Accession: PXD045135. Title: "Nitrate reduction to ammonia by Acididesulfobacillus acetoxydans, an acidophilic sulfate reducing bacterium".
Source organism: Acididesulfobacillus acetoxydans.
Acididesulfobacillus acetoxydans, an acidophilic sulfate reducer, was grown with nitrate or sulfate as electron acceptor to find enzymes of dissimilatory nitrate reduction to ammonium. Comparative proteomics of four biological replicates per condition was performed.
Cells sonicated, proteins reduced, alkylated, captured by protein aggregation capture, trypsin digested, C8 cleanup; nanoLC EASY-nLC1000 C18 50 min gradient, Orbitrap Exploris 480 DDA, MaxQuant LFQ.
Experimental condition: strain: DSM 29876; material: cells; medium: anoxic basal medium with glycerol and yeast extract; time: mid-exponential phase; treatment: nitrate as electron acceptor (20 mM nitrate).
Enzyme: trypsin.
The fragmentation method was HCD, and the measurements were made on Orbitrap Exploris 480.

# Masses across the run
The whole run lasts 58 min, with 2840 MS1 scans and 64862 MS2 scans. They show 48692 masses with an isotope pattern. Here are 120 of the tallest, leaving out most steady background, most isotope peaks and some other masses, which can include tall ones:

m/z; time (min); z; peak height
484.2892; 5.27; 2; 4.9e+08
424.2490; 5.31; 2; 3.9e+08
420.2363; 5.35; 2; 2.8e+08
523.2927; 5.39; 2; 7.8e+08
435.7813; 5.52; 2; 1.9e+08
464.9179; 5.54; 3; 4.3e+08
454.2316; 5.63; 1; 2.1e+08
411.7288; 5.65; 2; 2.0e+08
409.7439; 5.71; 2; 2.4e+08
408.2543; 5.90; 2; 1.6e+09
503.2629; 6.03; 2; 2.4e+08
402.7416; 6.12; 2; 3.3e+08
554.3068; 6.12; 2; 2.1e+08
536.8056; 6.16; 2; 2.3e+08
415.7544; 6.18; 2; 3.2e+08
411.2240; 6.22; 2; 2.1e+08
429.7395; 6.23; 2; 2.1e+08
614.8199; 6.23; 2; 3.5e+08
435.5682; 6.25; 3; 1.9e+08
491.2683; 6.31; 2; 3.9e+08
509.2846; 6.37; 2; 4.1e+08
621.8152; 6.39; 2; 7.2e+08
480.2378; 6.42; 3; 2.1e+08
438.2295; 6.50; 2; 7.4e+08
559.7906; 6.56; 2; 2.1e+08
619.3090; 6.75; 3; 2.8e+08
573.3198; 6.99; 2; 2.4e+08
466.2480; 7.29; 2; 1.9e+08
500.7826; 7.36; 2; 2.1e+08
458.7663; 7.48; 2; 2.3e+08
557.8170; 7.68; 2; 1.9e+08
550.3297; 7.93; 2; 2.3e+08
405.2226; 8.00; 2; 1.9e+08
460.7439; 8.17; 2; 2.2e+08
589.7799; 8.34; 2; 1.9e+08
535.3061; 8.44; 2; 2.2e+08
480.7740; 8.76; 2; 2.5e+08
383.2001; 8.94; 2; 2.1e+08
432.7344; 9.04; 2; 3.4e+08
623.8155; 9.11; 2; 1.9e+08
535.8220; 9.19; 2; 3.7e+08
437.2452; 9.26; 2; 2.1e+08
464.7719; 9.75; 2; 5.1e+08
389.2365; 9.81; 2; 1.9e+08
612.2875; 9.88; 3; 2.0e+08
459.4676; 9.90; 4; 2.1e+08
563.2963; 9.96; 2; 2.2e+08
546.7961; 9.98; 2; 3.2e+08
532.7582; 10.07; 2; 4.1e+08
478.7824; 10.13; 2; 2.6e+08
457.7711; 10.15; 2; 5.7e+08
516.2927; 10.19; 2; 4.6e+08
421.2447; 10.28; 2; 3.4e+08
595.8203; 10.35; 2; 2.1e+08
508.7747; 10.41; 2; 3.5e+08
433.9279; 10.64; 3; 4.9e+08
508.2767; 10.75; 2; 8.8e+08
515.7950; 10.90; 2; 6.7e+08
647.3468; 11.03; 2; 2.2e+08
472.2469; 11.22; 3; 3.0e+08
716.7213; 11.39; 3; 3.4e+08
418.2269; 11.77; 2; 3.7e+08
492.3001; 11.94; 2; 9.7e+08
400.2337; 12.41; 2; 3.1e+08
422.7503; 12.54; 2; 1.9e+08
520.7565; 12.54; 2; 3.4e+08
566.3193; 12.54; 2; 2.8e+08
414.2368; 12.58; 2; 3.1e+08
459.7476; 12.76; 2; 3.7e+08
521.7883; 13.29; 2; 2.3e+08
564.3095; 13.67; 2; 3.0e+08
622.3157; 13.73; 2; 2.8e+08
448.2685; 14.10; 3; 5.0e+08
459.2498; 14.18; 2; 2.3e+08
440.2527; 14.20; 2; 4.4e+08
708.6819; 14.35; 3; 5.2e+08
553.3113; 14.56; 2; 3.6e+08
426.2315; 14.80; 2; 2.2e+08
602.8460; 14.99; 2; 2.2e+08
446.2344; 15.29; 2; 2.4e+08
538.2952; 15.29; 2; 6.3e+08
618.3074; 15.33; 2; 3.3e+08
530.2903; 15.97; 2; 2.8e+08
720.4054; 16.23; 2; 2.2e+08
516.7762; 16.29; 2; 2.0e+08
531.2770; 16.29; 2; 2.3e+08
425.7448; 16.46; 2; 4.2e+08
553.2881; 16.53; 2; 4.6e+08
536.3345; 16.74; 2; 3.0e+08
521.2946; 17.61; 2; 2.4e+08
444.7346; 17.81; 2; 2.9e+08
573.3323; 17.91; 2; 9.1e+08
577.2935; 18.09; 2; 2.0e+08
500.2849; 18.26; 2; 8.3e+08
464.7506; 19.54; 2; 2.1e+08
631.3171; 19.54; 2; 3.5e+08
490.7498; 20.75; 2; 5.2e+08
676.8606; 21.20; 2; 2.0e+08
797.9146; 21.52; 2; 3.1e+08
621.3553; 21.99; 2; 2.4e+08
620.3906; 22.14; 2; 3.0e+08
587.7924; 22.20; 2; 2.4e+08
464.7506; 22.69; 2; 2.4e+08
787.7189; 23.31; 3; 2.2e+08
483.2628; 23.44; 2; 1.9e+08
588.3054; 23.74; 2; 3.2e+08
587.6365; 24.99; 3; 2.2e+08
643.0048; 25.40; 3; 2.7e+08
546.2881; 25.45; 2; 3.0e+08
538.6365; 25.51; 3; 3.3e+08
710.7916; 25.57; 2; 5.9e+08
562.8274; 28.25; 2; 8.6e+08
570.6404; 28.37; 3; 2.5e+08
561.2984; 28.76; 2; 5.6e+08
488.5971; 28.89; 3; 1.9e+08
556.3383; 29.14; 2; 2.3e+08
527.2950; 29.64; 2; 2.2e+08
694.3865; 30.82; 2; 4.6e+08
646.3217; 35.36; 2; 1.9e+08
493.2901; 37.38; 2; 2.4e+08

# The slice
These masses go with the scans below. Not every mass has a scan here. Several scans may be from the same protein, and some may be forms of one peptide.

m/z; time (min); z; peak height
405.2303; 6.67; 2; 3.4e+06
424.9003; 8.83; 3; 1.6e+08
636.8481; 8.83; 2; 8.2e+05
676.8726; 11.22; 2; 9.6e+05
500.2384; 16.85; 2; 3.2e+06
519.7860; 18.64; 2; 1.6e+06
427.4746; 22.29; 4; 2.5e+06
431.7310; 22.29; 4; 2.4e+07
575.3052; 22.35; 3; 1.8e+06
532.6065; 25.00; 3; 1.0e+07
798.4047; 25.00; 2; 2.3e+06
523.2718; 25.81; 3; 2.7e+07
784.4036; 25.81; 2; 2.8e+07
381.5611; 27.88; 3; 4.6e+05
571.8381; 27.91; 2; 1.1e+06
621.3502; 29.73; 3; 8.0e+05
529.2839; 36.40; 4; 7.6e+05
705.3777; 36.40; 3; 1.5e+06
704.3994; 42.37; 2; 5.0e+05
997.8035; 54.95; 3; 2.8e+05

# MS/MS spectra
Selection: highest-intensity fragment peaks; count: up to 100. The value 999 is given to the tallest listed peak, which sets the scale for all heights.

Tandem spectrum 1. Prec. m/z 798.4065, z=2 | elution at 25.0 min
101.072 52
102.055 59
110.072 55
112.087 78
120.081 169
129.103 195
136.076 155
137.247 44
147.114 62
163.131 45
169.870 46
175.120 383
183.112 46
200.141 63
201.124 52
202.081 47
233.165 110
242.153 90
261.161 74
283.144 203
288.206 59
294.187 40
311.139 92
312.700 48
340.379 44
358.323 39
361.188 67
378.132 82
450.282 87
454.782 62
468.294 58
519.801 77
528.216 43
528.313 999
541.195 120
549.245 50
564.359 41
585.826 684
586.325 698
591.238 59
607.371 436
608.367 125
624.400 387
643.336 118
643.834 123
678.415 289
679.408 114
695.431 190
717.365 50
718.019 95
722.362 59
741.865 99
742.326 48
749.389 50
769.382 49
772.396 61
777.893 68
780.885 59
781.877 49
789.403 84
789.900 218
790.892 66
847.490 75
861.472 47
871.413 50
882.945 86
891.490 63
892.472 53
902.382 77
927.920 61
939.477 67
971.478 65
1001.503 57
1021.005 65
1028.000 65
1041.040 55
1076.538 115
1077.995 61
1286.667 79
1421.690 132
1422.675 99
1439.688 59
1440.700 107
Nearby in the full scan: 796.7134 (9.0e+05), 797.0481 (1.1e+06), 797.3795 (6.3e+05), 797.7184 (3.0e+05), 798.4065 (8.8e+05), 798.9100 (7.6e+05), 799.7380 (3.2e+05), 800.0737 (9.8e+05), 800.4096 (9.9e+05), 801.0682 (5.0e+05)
Fragment annotation:
175.12: y1
624.40: y5
695.43: y6
454.78: y8²⁺
528.31: y9²⁺
585.83: y10²⁺
643.34: y11²⁺
311.14: b2
541.20: b4
1421.69: b12
607.37: y5-NH3
678.42: y6-NH3
519.80: y9-NH3²⁺
283.14: a2
789.40: precursor-H2O²⁺
789.90: precursor-NH3²⁺
361.19: FNV internal
378.13: FDD internal
450.28: PPVR internal
112.09: R-NH3 immonium
120.08: F immonium
136.08: Y immonium
586.33: y10²⁺ iso1
643.83: y11²⁺ iso1
Proposed sequence: YFDDFNVAPPVRR
Confidence in the match: 99%
From: DsrC-like domain (DEACI_0677, A0A8S0W1W2)

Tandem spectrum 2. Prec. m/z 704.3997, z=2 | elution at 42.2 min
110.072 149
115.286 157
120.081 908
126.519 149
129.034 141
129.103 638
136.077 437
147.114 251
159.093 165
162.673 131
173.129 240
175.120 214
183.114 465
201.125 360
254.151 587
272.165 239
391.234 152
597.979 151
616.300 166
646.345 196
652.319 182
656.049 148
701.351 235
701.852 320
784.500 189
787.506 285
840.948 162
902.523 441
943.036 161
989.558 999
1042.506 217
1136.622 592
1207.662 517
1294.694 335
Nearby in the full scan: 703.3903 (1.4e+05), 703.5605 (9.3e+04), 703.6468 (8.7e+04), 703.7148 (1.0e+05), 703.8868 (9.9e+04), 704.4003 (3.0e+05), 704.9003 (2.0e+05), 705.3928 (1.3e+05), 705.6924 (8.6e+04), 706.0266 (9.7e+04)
Fragment annotation:
147.11: y1
787.51: y7
902.52: y8
989.56: y9
1136.62: y10
1207.66: y11
1294.69: y12
201.13: b2
272.17: b3
129.10: y1-H2O
183.11: b2-H2O
254.15: b3-H2O
173.13: a2
120.08: F immonium
Proposed sequence: ISAFSDLETLLAK
Confidence in the match: 90%
From: Fimbrial assembly protein (PilN) (DEACI_1514, A0A8S0WYM9)

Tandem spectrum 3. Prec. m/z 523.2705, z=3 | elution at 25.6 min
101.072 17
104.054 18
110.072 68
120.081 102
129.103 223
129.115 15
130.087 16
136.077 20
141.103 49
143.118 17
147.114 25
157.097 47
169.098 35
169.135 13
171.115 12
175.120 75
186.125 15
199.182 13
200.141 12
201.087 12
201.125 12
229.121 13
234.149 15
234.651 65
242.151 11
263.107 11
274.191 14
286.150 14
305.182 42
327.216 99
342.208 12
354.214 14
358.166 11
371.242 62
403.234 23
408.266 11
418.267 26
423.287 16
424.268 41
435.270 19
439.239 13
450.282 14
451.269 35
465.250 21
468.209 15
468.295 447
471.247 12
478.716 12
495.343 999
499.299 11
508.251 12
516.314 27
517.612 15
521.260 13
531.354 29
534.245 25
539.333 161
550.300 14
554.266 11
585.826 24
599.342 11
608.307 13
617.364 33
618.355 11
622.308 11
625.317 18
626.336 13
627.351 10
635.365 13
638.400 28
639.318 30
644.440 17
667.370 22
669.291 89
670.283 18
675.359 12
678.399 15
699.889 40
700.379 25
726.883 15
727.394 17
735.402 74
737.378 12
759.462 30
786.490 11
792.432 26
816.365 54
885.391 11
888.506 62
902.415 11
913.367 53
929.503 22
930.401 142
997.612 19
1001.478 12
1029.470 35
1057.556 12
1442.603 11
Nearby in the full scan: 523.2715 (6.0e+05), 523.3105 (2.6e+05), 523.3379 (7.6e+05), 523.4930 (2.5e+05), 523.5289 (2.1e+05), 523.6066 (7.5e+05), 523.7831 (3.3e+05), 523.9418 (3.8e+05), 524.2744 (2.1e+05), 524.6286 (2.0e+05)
Fragment annotation:
175.12: y1
274.19: y2
371.24: y3
186.13: y3²⁺
468.30: y4
234.65: y4²⁺
539.33: y5
638.40: y6
439.24: b3
554.27: b4
669.29: b5
816.37: b6
930.40: b7
1029.47: b8
354.21: y3-NH3
450.28: y4-H2O
451.27: y4-NH3
913.37: b7-NH3
902.42: a7
1001.48: a8
120.08: F immonium
129.12: R immonium
136.08: Y immonium
Proposed sequence: KYFDDFNVAPPVR
Confidence in the match: 99%
From: DsrC-like domain (DEACI_0677, A0A8S0W1W2)
Another precursor seems to contribute: GVEDILIASK, charge 2, m/z 522.80; its peaks: y1 147.11, b2 157.10, y3 305.18, y4 418.27, y5 531.35, y6 644.44, y7 759.46, y8 888.51

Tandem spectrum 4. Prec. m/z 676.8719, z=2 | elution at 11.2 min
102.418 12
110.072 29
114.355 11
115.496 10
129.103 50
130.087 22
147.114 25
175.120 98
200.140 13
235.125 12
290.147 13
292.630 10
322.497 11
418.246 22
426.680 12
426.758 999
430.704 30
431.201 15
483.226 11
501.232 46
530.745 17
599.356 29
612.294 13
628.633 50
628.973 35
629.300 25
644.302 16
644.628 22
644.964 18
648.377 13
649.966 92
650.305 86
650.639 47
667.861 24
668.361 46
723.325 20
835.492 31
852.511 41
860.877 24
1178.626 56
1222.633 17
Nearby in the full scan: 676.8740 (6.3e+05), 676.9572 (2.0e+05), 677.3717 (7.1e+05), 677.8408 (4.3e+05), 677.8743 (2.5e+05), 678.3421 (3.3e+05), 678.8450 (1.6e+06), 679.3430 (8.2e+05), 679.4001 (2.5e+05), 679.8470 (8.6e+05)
Fragment annotation:
175.12: y1
290.15: y2
599.36: y5
852.51: y7
426.76: y7²⁺
501.23: b5
1178.63: b11
418.25: y7-NH3²⁺
1222.63: y11-NH3
483.23: b5-H2O
667.86: precursor-H2O²⁺
668.36: precursor-NH3²⁺
Proposed sequence: IGSQDPRPVLDR
Confidence in the match: 90%
From: Fimbrial assembly protein (PilN) (DEACI_1514, A0A8S0WYM9)

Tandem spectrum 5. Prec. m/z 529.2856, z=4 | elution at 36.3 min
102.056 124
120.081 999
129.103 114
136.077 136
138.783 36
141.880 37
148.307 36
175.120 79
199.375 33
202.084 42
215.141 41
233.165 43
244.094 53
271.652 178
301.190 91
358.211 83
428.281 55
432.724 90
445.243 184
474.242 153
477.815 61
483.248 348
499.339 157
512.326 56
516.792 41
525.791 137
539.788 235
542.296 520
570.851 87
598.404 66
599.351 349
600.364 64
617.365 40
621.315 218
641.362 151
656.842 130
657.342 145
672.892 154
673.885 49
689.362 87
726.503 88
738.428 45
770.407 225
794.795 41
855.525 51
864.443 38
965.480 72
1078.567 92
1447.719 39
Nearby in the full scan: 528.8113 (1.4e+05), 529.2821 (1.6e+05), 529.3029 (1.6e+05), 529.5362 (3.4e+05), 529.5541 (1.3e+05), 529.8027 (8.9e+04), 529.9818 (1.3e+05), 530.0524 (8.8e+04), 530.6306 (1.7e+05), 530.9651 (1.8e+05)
Fragment annotation:
301.19: y3
358.21: y4
445.24: y5
542.30: y6
271.65: y6²⁺
689.36: y7
864.44: b7
432.72: b7²⁺
965.48: b8
483.25: b8²⁺
1078.57: b9
539.79: b9²⁺
621.32: b10²⁺
656.84: b11²⁺
129.10: y1-H2O
474.24: b8-H2O²⁺
215.14: TI internal
120.08: F immonium
136.08: Y immonium
657.34: b11²⁺ iso1
Proposed sequence: DVHRDLQTIYALFPSGPGK
Confidence in the match: 99%
From: DsrC-like domain (DEACI_0677, A0A8S0W1W2)
Another precursor seems to contribute: LRLEEEFGGEVEKVPVKR, charge 4, m/z 529.30; its peaks: y1 175.12, y4 499.34, b4 512.33, y5 598.40, b5 641.36, y6 726.50, b6 770.41

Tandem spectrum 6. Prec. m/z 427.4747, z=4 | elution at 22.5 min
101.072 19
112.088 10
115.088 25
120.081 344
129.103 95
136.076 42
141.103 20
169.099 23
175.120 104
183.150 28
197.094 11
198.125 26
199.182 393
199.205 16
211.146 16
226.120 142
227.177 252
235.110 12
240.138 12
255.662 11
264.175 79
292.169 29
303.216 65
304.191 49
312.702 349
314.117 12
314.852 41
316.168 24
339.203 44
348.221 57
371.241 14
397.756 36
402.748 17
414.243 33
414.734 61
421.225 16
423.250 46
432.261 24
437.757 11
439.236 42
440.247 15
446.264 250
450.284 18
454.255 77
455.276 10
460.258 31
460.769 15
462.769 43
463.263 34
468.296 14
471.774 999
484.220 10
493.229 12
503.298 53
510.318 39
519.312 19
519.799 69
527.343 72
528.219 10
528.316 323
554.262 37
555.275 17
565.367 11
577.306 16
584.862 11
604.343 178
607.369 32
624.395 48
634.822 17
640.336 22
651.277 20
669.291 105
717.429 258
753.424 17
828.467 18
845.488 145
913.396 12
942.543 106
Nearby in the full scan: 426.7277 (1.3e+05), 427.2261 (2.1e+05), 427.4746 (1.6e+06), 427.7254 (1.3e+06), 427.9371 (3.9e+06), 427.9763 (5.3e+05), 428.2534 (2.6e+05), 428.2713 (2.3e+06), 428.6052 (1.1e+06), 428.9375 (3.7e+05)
Relative to scan 3, this peptide measures about 139.08 Da heavier. The peaks in common include scan 3's b3, b4, b5 and y1.
Fragment annotation:
175.12: y1
527.34: y4
264.18: y4²⁺
624.40: y5
312.70: y5²⁺
348.22: y6²⁺
397.76: y7²⁺
446.26: y8²⁺
519.80: y9²⁺
577.31: y10²⁺
634.82: y11²⁺
292.17: b2
439.24: b3
554.26: b4
669.29: b5
510.32: y4-NH3
255.66: y4-NH3²⁺
607.37: y5-NH3
304.19: y5-NH3²⁺
421.23: b3-H2O
651.28: b5-H2O
450.28: PPVR internal
112.09: R-NH3 immonium
120.08: F immonium
136.08: Y immonium
Proposed sequence: KYFDDFN(-nh3)VAPPVRR
Confidence in the match: 75%
From: DsrC-like domain (DEACI_0677, A0A8S0W1W2), if the peptide is right

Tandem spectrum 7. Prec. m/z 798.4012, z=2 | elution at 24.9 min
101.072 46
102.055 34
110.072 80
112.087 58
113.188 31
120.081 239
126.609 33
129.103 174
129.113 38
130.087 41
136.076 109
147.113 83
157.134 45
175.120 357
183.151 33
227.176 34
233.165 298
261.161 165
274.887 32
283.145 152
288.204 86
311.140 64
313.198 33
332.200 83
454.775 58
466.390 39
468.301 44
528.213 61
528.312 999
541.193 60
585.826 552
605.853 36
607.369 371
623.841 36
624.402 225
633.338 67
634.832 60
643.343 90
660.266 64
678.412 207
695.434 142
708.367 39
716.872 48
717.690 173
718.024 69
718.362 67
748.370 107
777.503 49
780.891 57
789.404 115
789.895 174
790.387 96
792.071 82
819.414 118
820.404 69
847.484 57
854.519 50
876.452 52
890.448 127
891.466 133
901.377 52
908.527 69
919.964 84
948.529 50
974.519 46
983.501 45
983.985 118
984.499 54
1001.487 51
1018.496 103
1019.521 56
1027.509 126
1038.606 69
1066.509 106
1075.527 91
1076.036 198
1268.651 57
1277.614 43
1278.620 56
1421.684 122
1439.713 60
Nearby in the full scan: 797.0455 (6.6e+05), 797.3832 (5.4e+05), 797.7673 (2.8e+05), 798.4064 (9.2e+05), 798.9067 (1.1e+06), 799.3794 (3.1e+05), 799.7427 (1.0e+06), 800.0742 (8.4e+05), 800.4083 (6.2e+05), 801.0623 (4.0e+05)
The same precursor as scan 1 and at about the same time. The peaks in common include that scan's b12, y1, y5, y6, y8²⁺, y9²⁺, y10²⁺ and y11²⁺.
Fragment annotation:
175.12: y1
624.40: y5
695.43: y6
454.78: y8²⁺
528.31: y9²⁺
585.83: y10²⁺
643.34: y11²⁺
716.87: y12²⁺
311.14: b2
541.19: b4
901.38: b7
1421.68: b12
607.37: y5-NH3
678.41: y6-NH3
1268.65: y11-NH3
634.83: y11-NH3²⁺
708.37: y12-NH3²⁺
283.15: a2
789.40: precursor-H2O²⁺
789.90: precursor-NH3²⁺
112.09: R-NH3 immonium
120.08: F immonium
129.11: R immonium
136.08: Y immonium
Proposed sequence: YFDDFNVAPPVRR
Confidence in the match: 90%
From: DsrC-like domain (DEACI_0677, A0A8S0W1W2)
Another precursor seems to contribute: IFAVAKKENISTAQAADVMLDR, charge 3, m/z 797.77; its peaks: b2 261.16, b3 332.20, y5 633.34, y6 748.37, y8 890.45, y9 1018.50, y12 1277.61

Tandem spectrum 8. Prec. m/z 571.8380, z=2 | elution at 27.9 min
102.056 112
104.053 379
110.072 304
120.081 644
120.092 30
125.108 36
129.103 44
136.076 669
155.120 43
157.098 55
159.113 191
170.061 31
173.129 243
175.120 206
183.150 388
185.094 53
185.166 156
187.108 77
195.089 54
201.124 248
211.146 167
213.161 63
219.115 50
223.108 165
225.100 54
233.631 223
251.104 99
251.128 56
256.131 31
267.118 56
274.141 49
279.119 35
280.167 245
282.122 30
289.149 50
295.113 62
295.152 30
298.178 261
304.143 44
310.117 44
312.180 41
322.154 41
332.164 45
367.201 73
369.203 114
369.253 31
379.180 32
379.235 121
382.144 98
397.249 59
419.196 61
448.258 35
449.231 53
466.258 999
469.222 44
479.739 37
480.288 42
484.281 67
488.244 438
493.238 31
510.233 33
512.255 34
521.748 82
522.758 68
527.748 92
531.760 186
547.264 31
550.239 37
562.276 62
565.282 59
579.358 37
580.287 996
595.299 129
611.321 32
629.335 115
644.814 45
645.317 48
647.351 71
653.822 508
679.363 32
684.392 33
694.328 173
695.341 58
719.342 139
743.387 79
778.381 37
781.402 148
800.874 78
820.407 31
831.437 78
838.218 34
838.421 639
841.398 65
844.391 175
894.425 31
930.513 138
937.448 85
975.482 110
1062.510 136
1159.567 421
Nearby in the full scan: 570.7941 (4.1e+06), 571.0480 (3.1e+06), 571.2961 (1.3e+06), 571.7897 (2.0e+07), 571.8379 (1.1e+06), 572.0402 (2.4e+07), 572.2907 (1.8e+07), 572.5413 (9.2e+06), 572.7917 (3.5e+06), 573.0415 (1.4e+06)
Fragment annotation:
831.44: y6
930.51: y7
213.16: b2
129.10: y1-H2O
185.17: a2
120.08: F immonium
Proposed sequence: VIVDKFFFK
Confidence in the match: 85%
From: Signal peptidase I (DEACI_2613, A0A8S0WGJ5)
Another precursor seems to contribute: LSPLSVSYMFPSHGSVEPGHR, charge 4, m/z 571.79; its peaks: y1 175.12, b2 201.12, b3 298.18, y2 312.18, b7 684.39, y8 838.42, y9 975.48, y10 1062.51, y11 1159.57

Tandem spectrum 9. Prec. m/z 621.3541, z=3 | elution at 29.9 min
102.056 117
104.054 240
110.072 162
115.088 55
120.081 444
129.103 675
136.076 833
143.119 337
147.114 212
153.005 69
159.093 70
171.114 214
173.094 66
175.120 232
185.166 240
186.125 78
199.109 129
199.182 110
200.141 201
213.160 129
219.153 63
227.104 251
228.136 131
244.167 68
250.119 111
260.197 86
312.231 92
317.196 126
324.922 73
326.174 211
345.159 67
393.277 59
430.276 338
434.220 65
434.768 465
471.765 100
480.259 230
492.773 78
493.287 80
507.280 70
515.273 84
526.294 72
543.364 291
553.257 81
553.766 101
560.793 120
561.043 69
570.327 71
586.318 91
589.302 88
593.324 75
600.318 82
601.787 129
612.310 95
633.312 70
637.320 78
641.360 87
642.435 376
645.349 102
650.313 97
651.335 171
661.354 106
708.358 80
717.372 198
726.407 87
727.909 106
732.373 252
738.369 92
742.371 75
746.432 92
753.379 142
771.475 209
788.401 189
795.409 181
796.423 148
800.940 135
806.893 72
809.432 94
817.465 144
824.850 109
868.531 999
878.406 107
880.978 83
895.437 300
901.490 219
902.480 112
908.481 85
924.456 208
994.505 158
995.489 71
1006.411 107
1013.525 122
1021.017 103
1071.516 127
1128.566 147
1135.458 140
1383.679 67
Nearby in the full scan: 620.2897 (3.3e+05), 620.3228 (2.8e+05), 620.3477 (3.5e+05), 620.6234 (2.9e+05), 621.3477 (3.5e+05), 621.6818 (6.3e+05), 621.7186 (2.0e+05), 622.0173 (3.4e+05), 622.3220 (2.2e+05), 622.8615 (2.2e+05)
Fragment annotation:
175.12: y1
317.20: y3
430.28: y4
543.36: y5
642.44: y6
771.48: y7
868.53: y8
434.77: y8²⁺
732.37: b6
895.44: b7
994.51: b8
727.91: y13-H2O²⁺
878.41: b7-NH3
651.34: b11-H2O²⁺
326.17: VPE internal
102.06: E immonium
120.08: F immonium
136.08: Y immonium
Proposed sequence: FKNNEVYVPEVLIAAR
Confidence in the match: 90%
From: Cobalamin (Vitamin B12)-binding domain protein (DEACI_1569, A0A8S0XB88)

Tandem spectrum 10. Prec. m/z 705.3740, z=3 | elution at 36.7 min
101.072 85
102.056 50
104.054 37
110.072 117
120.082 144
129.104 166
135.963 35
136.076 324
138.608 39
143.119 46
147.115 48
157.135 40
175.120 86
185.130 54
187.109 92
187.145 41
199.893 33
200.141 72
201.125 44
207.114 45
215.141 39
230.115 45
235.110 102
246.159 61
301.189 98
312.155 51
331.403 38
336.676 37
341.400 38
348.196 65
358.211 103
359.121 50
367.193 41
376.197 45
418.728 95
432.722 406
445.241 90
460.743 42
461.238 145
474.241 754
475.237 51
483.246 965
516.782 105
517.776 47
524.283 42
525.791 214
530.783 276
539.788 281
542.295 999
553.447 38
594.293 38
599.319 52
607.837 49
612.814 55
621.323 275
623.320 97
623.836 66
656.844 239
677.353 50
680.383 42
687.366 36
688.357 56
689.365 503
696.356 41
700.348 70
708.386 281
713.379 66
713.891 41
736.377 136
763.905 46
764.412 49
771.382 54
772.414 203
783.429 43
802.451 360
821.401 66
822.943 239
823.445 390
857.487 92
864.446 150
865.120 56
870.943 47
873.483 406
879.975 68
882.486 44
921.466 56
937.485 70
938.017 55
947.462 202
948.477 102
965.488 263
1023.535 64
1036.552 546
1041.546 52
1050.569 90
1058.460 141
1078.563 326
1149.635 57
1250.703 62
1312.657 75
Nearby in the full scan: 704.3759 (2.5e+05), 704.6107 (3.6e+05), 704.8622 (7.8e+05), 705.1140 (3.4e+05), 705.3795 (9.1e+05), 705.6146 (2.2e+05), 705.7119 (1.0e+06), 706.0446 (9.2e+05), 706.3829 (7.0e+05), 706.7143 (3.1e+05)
Same neutral mass as scan 5, in a different charge state and at about the same time. Shared peaks include that scan's b9²⁺, b10²⁺, b11²⁺, y3, y4, y5, y6 and y7.
Fragment annotation:
147.12: y1
301.19: y3
358.21: y4
445.24: y5
542.30: y6
689.37: y7
802.45: y8
873.48: y9
1036.55: y10
1149.64: y11
736.38: b6
864.45: b7
432.72: b7²⁺
965.49: b8
483.25: b8²⁺
1078.56: b9
539.79: b9²⁺
621.32: b10²⁺
1312.66: b11
656.84: b11²⁺
713.38: b12²⁺
129.10: y1-H2O
524.28: y6-H2O
336.68: y7-NH3²⁺
947.46: b8-H2O
474.24: b8-H2O²⁺
530.78: b9-H2O²⁺
612.81: b10-NH3²⁺
187.11: a2
708.39: a6
937.49: a8
1050.57: a9
157.14: AL-CO internal
185.13: AL internal
187.15: TI-CO internal
207.11: YA-CO internal
215.14: TI internal
230.12: QT internal
235.11: YA internal
348.20: IYA internal
101.07: Q immonium
110.07: H immonium
120.08: F immonium
136.08: Y immonium
Proposed sequence: DVHRDLQTIYALFPSGPGK
Confidence in the match: 99%
From: DsrC-like domain (DEACI_0677, A0A8S0W1W2)

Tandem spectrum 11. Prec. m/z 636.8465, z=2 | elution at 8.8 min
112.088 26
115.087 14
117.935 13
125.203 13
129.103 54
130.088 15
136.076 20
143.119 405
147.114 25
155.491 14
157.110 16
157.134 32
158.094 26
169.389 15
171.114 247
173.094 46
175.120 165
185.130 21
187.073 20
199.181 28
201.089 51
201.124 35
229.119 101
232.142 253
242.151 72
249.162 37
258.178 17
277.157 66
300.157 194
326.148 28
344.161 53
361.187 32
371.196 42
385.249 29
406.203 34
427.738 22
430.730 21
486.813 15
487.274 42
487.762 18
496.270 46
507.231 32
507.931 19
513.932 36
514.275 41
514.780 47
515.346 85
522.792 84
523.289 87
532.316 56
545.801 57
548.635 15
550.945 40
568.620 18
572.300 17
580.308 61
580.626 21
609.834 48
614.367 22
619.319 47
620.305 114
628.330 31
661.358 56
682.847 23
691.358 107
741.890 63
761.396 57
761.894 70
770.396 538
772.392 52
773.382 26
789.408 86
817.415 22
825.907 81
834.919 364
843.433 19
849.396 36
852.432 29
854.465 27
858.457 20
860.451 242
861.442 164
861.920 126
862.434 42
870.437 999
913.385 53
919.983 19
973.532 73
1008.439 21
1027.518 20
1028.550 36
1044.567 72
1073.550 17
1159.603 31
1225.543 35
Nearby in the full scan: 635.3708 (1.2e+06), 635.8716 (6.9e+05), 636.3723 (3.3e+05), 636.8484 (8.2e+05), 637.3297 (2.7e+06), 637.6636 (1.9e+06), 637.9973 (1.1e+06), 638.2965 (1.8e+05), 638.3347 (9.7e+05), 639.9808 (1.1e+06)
Fragment annotation:
147.11: y1
532.32: y5
661.36: y6
789.41: y7
860.45: y8
430.73: y8²⁺
973.53: y9
487.27: y9²⁺
1044.57: y10
522.79: y10²⁺
1159.60: y11
580.31: y11²⁺
229.12: b2
300.16: b3
129.10: y1-H2O
130.09: y1-NH3
772.39: y7-NH3
843.43: y8-NH3
514.28: y10-NH3²⁺
201.12: a2
628.33: precursor-NH3²⁺
514.78: y10-NH3²⁺ iso1
523.29: y10²⁺ iso1
Proposed sequence: LDALAQEGAKEK
Confidence in the match: 99%
From: Desulfoferrodoxin (DEACI_0924, A0A8S0WEM5)
Another precursor seems to contribute: AVAEGTYQVHSHDIARR, charge 3, m/z 637.33; its peaks: b2 171.11, y1 175.12, b3 242.15, b4 371.20, y4 515.35, y7 854.47

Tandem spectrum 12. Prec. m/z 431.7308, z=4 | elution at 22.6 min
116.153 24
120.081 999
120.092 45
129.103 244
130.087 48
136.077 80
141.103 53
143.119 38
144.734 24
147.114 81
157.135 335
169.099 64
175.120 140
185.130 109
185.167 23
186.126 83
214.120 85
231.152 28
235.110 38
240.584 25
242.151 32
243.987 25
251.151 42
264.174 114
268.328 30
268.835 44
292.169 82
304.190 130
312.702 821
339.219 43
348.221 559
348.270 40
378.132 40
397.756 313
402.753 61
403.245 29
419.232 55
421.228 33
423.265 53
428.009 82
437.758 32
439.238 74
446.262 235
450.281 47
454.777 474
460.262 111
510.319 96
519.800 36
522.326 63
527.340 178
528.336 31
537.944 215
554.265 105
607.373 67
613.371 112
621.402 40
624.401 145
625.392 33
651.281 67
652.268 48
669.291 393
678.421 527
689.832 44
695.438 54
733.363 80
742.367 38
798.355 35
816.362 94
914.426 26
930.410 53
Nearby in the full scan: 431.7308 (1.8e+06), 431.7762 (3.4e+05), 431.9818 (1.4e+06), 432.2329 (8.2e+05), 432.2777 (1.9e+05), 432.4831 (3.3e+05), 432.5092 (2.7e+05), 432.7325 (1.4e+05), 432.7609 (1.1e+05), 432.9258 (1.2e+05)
Against scan 1, this peptide measures about 128.10 Da heavier. Recurring here: scan 1's y1, y5, y6 and y8²⁺. Moved by the same mass: scan 1's b2 to 439.24 (b3 here), b4 to 669.29 (b5 here).
Fragment annotation:
175.12: y1
527.34: y4
264.17: y4²⁺
624.40: y5
312.70: y5²⁺
695.44: y6
348.22: y6²⁺
397.76: y7²⁺
454.78: y8²⁺
292.17: b2
439.24: b3
554.27: b4
669.29: b5
816.36: b6
930.41: b7
510.32: y4-NH3
607.37: y5-NH3
304.19: y5-NH3²⁺
446.26: y8-NH3²⁺
519.80: y9-NH3²⁺
421.23: b3-H2O
651.28: b5-H2O
652.27: b5-NH3
798.36: b6-H2O
141.10: AP-CO internal
169.10: AP internal
186.13: NV-CO internal
214.12: NV internal
378.13: FDD internal
120.08: F immonium
136.08: Y immonium
Proposed sequence: KYFDDFNVAPPVRR
Confidence in the match: 99%
From: DsrC-like domain (DEACI_0677, A0A8S0W1W2)
Another precursor seems to contribute: ALGVVYLK, charge 2, m/z 431.78; its peaks: y1 147.11, b2 185.13, b3 242.15, y3 423.27, y5 621.40, y6 678.42

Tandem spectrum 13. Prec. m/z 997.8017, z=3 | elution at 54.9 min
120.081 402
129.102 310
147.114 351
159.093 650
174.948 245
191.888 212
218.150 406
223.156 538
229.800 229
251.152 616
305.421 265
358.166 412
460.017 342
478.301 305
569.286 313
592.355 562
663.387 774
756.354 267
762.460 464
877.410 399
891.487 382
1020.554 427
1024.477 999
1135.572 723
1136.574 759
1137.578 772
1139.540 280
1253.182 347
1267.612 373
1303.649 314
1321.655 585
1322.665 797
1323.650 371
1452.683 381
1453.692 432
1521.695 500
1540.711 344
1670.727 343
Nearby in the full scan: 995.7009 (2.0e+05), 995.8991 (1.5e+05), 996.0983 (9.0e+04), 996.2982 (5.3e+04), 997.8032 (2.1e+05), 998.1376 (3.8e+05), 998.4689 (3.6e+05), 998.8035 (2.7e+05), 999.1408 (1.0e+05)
Fragment annotation:
147.11: y1
218.15: y2
478.30: y4
592.36: y5
663.39: y6
762.46: y7
891.49: y8
1020.55: y9
1135.57: y10
1321.66: y11
251.15: b2
877.41: b8
1024.48: b9
1137.58: b10
569.29: b10²⁺
1452.68: b13
1670.73: b15
129.10: y1-H2O
1303.65: y11-H2O
1521.70: b14-H2O
223.16: a2
358.17: LDE internal
120.08: F immonium
159.09: W immonium
1136.57: y10 iso1
1322.67: y11 iso1
1453.69: b13 iso1
Proposed sequence: HIPLDEDGFLEDASMWDEEVANFLAK
Confidence in the match: 99%
From: DsrC-like domain (DEACI_0677, A0A8S0W1W2)

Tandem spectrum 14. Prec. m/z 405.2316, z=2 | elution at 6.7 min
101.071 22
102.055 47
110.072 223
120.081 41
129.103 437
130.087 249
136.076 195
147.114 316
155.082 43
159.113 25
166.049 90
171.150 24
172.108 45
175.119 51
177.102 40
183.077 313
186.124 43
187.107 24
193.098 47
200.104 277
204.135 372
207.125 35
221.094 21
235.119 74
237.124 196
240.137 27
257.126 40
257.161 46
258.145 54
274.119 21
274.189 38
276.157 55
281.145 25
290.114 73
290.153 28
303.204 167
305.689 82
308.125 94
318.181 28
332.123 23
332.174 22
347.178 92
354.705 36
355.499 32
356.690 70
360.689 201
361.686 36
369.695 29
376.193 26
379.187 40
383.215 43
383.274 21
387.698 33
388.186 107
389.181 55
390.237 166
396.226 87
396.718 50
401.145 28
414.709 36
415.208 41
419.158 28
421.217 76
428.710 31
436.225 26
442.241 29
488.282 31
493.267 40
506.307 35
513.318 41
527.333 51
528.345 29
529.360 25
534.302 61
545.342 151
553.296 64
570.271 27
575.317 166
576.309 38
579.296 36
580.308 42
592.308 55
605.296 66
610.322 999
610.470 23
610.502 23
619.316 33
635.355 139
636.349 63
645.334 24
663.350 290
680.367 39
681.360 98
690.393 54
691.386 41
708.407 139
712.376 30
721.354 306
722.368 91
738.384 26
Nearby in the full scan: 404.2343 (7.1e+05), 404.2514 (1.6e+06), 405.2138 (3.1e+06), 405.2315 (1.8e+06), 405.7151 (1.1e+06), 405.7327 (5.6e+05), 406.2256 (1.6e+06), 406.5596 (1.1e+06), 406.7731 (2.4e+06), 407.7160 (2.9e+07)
Fragment annotation:
147.11: y1
204.14: y2
318.18: y3
580.31: y5
681.36: y6
663.35: b6
129.10: y1-H2O
130.09: y1-NH3
186.12: y2-H2O
187.11: y2-NH3
376.19: b3-NH3
645.33: b6-H2O
635.36: a6
396.23: precursor-H2O²⁺
396.72: precursor-NH3²⁺
136.08: Y immonium
Proposed sequence: KTYVNGK
Confidence in the match: 95%
From: Signal peptidase I (DEACI_2613, A0A8S0WGJ5)

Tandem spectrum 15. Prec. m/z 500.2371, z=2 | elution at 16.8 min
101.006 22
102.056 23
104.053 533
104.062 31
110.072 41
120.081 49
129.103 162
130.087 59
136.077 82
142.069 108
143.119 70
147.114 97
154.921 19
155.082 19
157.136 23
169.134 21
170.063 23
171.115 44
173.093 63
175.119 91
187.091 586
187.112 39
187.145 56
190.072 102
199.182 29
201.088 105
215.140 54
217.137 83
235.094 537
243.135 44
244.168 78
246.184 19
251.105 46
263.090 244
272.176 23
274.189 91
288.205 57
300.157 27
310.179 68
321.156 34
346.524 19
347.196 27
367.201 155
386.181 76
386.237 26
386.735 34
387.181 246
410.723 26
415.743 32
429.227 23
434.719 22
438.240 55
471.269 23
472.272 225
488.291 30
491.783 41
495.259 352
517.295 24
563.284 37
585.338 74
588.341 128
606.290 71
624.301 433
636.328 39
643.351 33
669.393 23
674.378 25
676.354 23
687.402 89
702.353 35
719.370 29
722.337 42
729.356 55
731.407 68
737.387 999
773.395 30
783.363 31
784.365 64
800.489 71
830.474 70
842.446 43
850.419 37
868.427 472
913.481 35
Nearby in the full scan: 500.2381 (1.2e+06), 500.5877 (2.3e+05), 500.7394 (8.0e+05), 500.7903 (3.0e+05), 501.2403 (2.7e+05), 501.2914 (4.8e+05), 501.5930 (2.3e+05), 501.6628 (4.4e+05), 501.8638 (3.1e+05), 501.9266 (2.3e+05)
Fragment annotation:
147.11: y1
310.18: y2
367.20: y3
438.24: y4
495.26: y5
624.30: y6
737.39: y7
868.43: y8
434.72: y8²⁺
263.09: b2
129.10: y1-H2O
130.09: y1-NH3
606.29: y6-H2O
719.37: y7-H2O
850.42: y8-H2O
235.09: a2
215.14: LE-CO internal
243.14: LE internal
300.16: LEG internal
102.06: E immonium
104.05: M immonium
136.08: Y immonium
Proposed sequence: MMLEGAGYK
Confidence in the match: 99%
From: Cobalamin (Vitamin B12)-binding domain protein (DEACI_1569, A0A8S0XB88)

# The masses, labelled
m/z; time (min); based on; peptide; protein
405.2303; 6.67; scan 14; KTYVNGK; Signal peptidase I (A0A8S0WGJ5)
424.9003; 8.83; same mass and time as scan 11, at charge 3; LDALAQEGAKEK; Desulfoferrodoxin (A0A8S0WEM5)
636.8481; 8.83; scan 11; LDALAQEGAKEK; Desulfoferrodoxin (A0A8S0WEM5)
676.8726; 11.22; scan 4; IGSQDPRPVLDR; Fimbrial assembly protein (PilN) (A0A8S0WYM9)
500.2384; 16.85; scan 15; MMLEGAGYK; Cobalamin (Vitamin B12)-binding domain protein (A0A8S0XB88)
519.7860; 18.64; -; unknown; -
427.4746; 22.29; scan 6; KYFDDFN(-nh3)VAPPVRR (uncertain); DsrC-like domain (A0A8S0W1W2), if the peptide is right
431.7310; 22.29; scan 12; KYFDDFNVAPPVRR; DsrC-like domain (A0A8S0W1W2)
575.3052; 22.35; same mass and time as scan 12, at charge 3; KYFDDFNVAPPVRR; DsrC-like domain (A0A8S0W1W2)
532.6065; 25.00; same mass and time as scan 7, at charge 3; YFDDFNVAPPVRR; DsrC-like domain (A0A8S0W1W2)
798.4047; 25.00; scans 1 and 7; YFDDFNVAPPVRR; DsrC-like domain (A0A8S0W1W2)
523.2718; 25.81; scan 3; KYFDDFNVAPPVR; DsrC-like domain (A0A8S0W1W2)
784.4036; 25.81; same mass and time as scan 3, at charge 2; KYFDDFNVAPPVR; DsrC-like domain (A0A8S0W1W2)
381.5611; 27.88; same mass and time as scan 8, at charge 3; VIVDKFFFK; Signal peptidase I (A0A8S0WGJ5)
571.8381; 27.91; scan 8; VIVDKFFFK; Signal peptidase I (A0A8S0WGJ5)
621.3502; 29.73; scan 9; FKNNEVYVPEVLIAAR; Cobalamin (Vitamin B12)-binding domain protein (A0A8S0XB88)
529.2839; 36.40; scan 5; DVHRDLQTIYALFPSGPGK; DsrC-like domain (A0A8S0W1W2)
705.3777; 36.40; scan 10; DVHRDLQTIYALFPSGPGK; DsrC-like domain (A0A8S0W1W2)
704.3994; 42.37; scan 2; ISAFSDLETLLAK; Fimbrial assembly protein (PilN) (A0A8S0WYM9)
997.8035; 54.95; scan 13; HIPLDEDGFLEDASMWDEEVANFLAK; DsrC-like domain (A0A8S0W1W2)

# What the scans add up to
- Scans 1, 3, 5, 7, 10, 12 and 13: 5 peptides of DsrC-like domain (DEACI_0677, A0A8S0W1W2). These scans cover residues 10-35, 54-67 and 71-89 of its 104 residues. Scan 6 may belong here too.
- Scans 2 and 4: 2 peptides of Fimbrial assembly protein (PilN) (DEACI_1514, A0A8S0WYM9). These scans cover residues 65-77 and 97-108 of its 190 residues.
- Scans 8 and 14: 2 peptides of Signal peptidase I (DEACI_2613, A0A8S0WGJ5). These scans cover residues 56-64 and 107-113 of its 181 residues.
- Scans 9 and 15: 2 peptides of Cobalamin (Vitamin B12)-binding domain protein (DEACI_1569, A0A8S0XB88). These scans cover residues 52-67 and 110-118 of its 206 residues.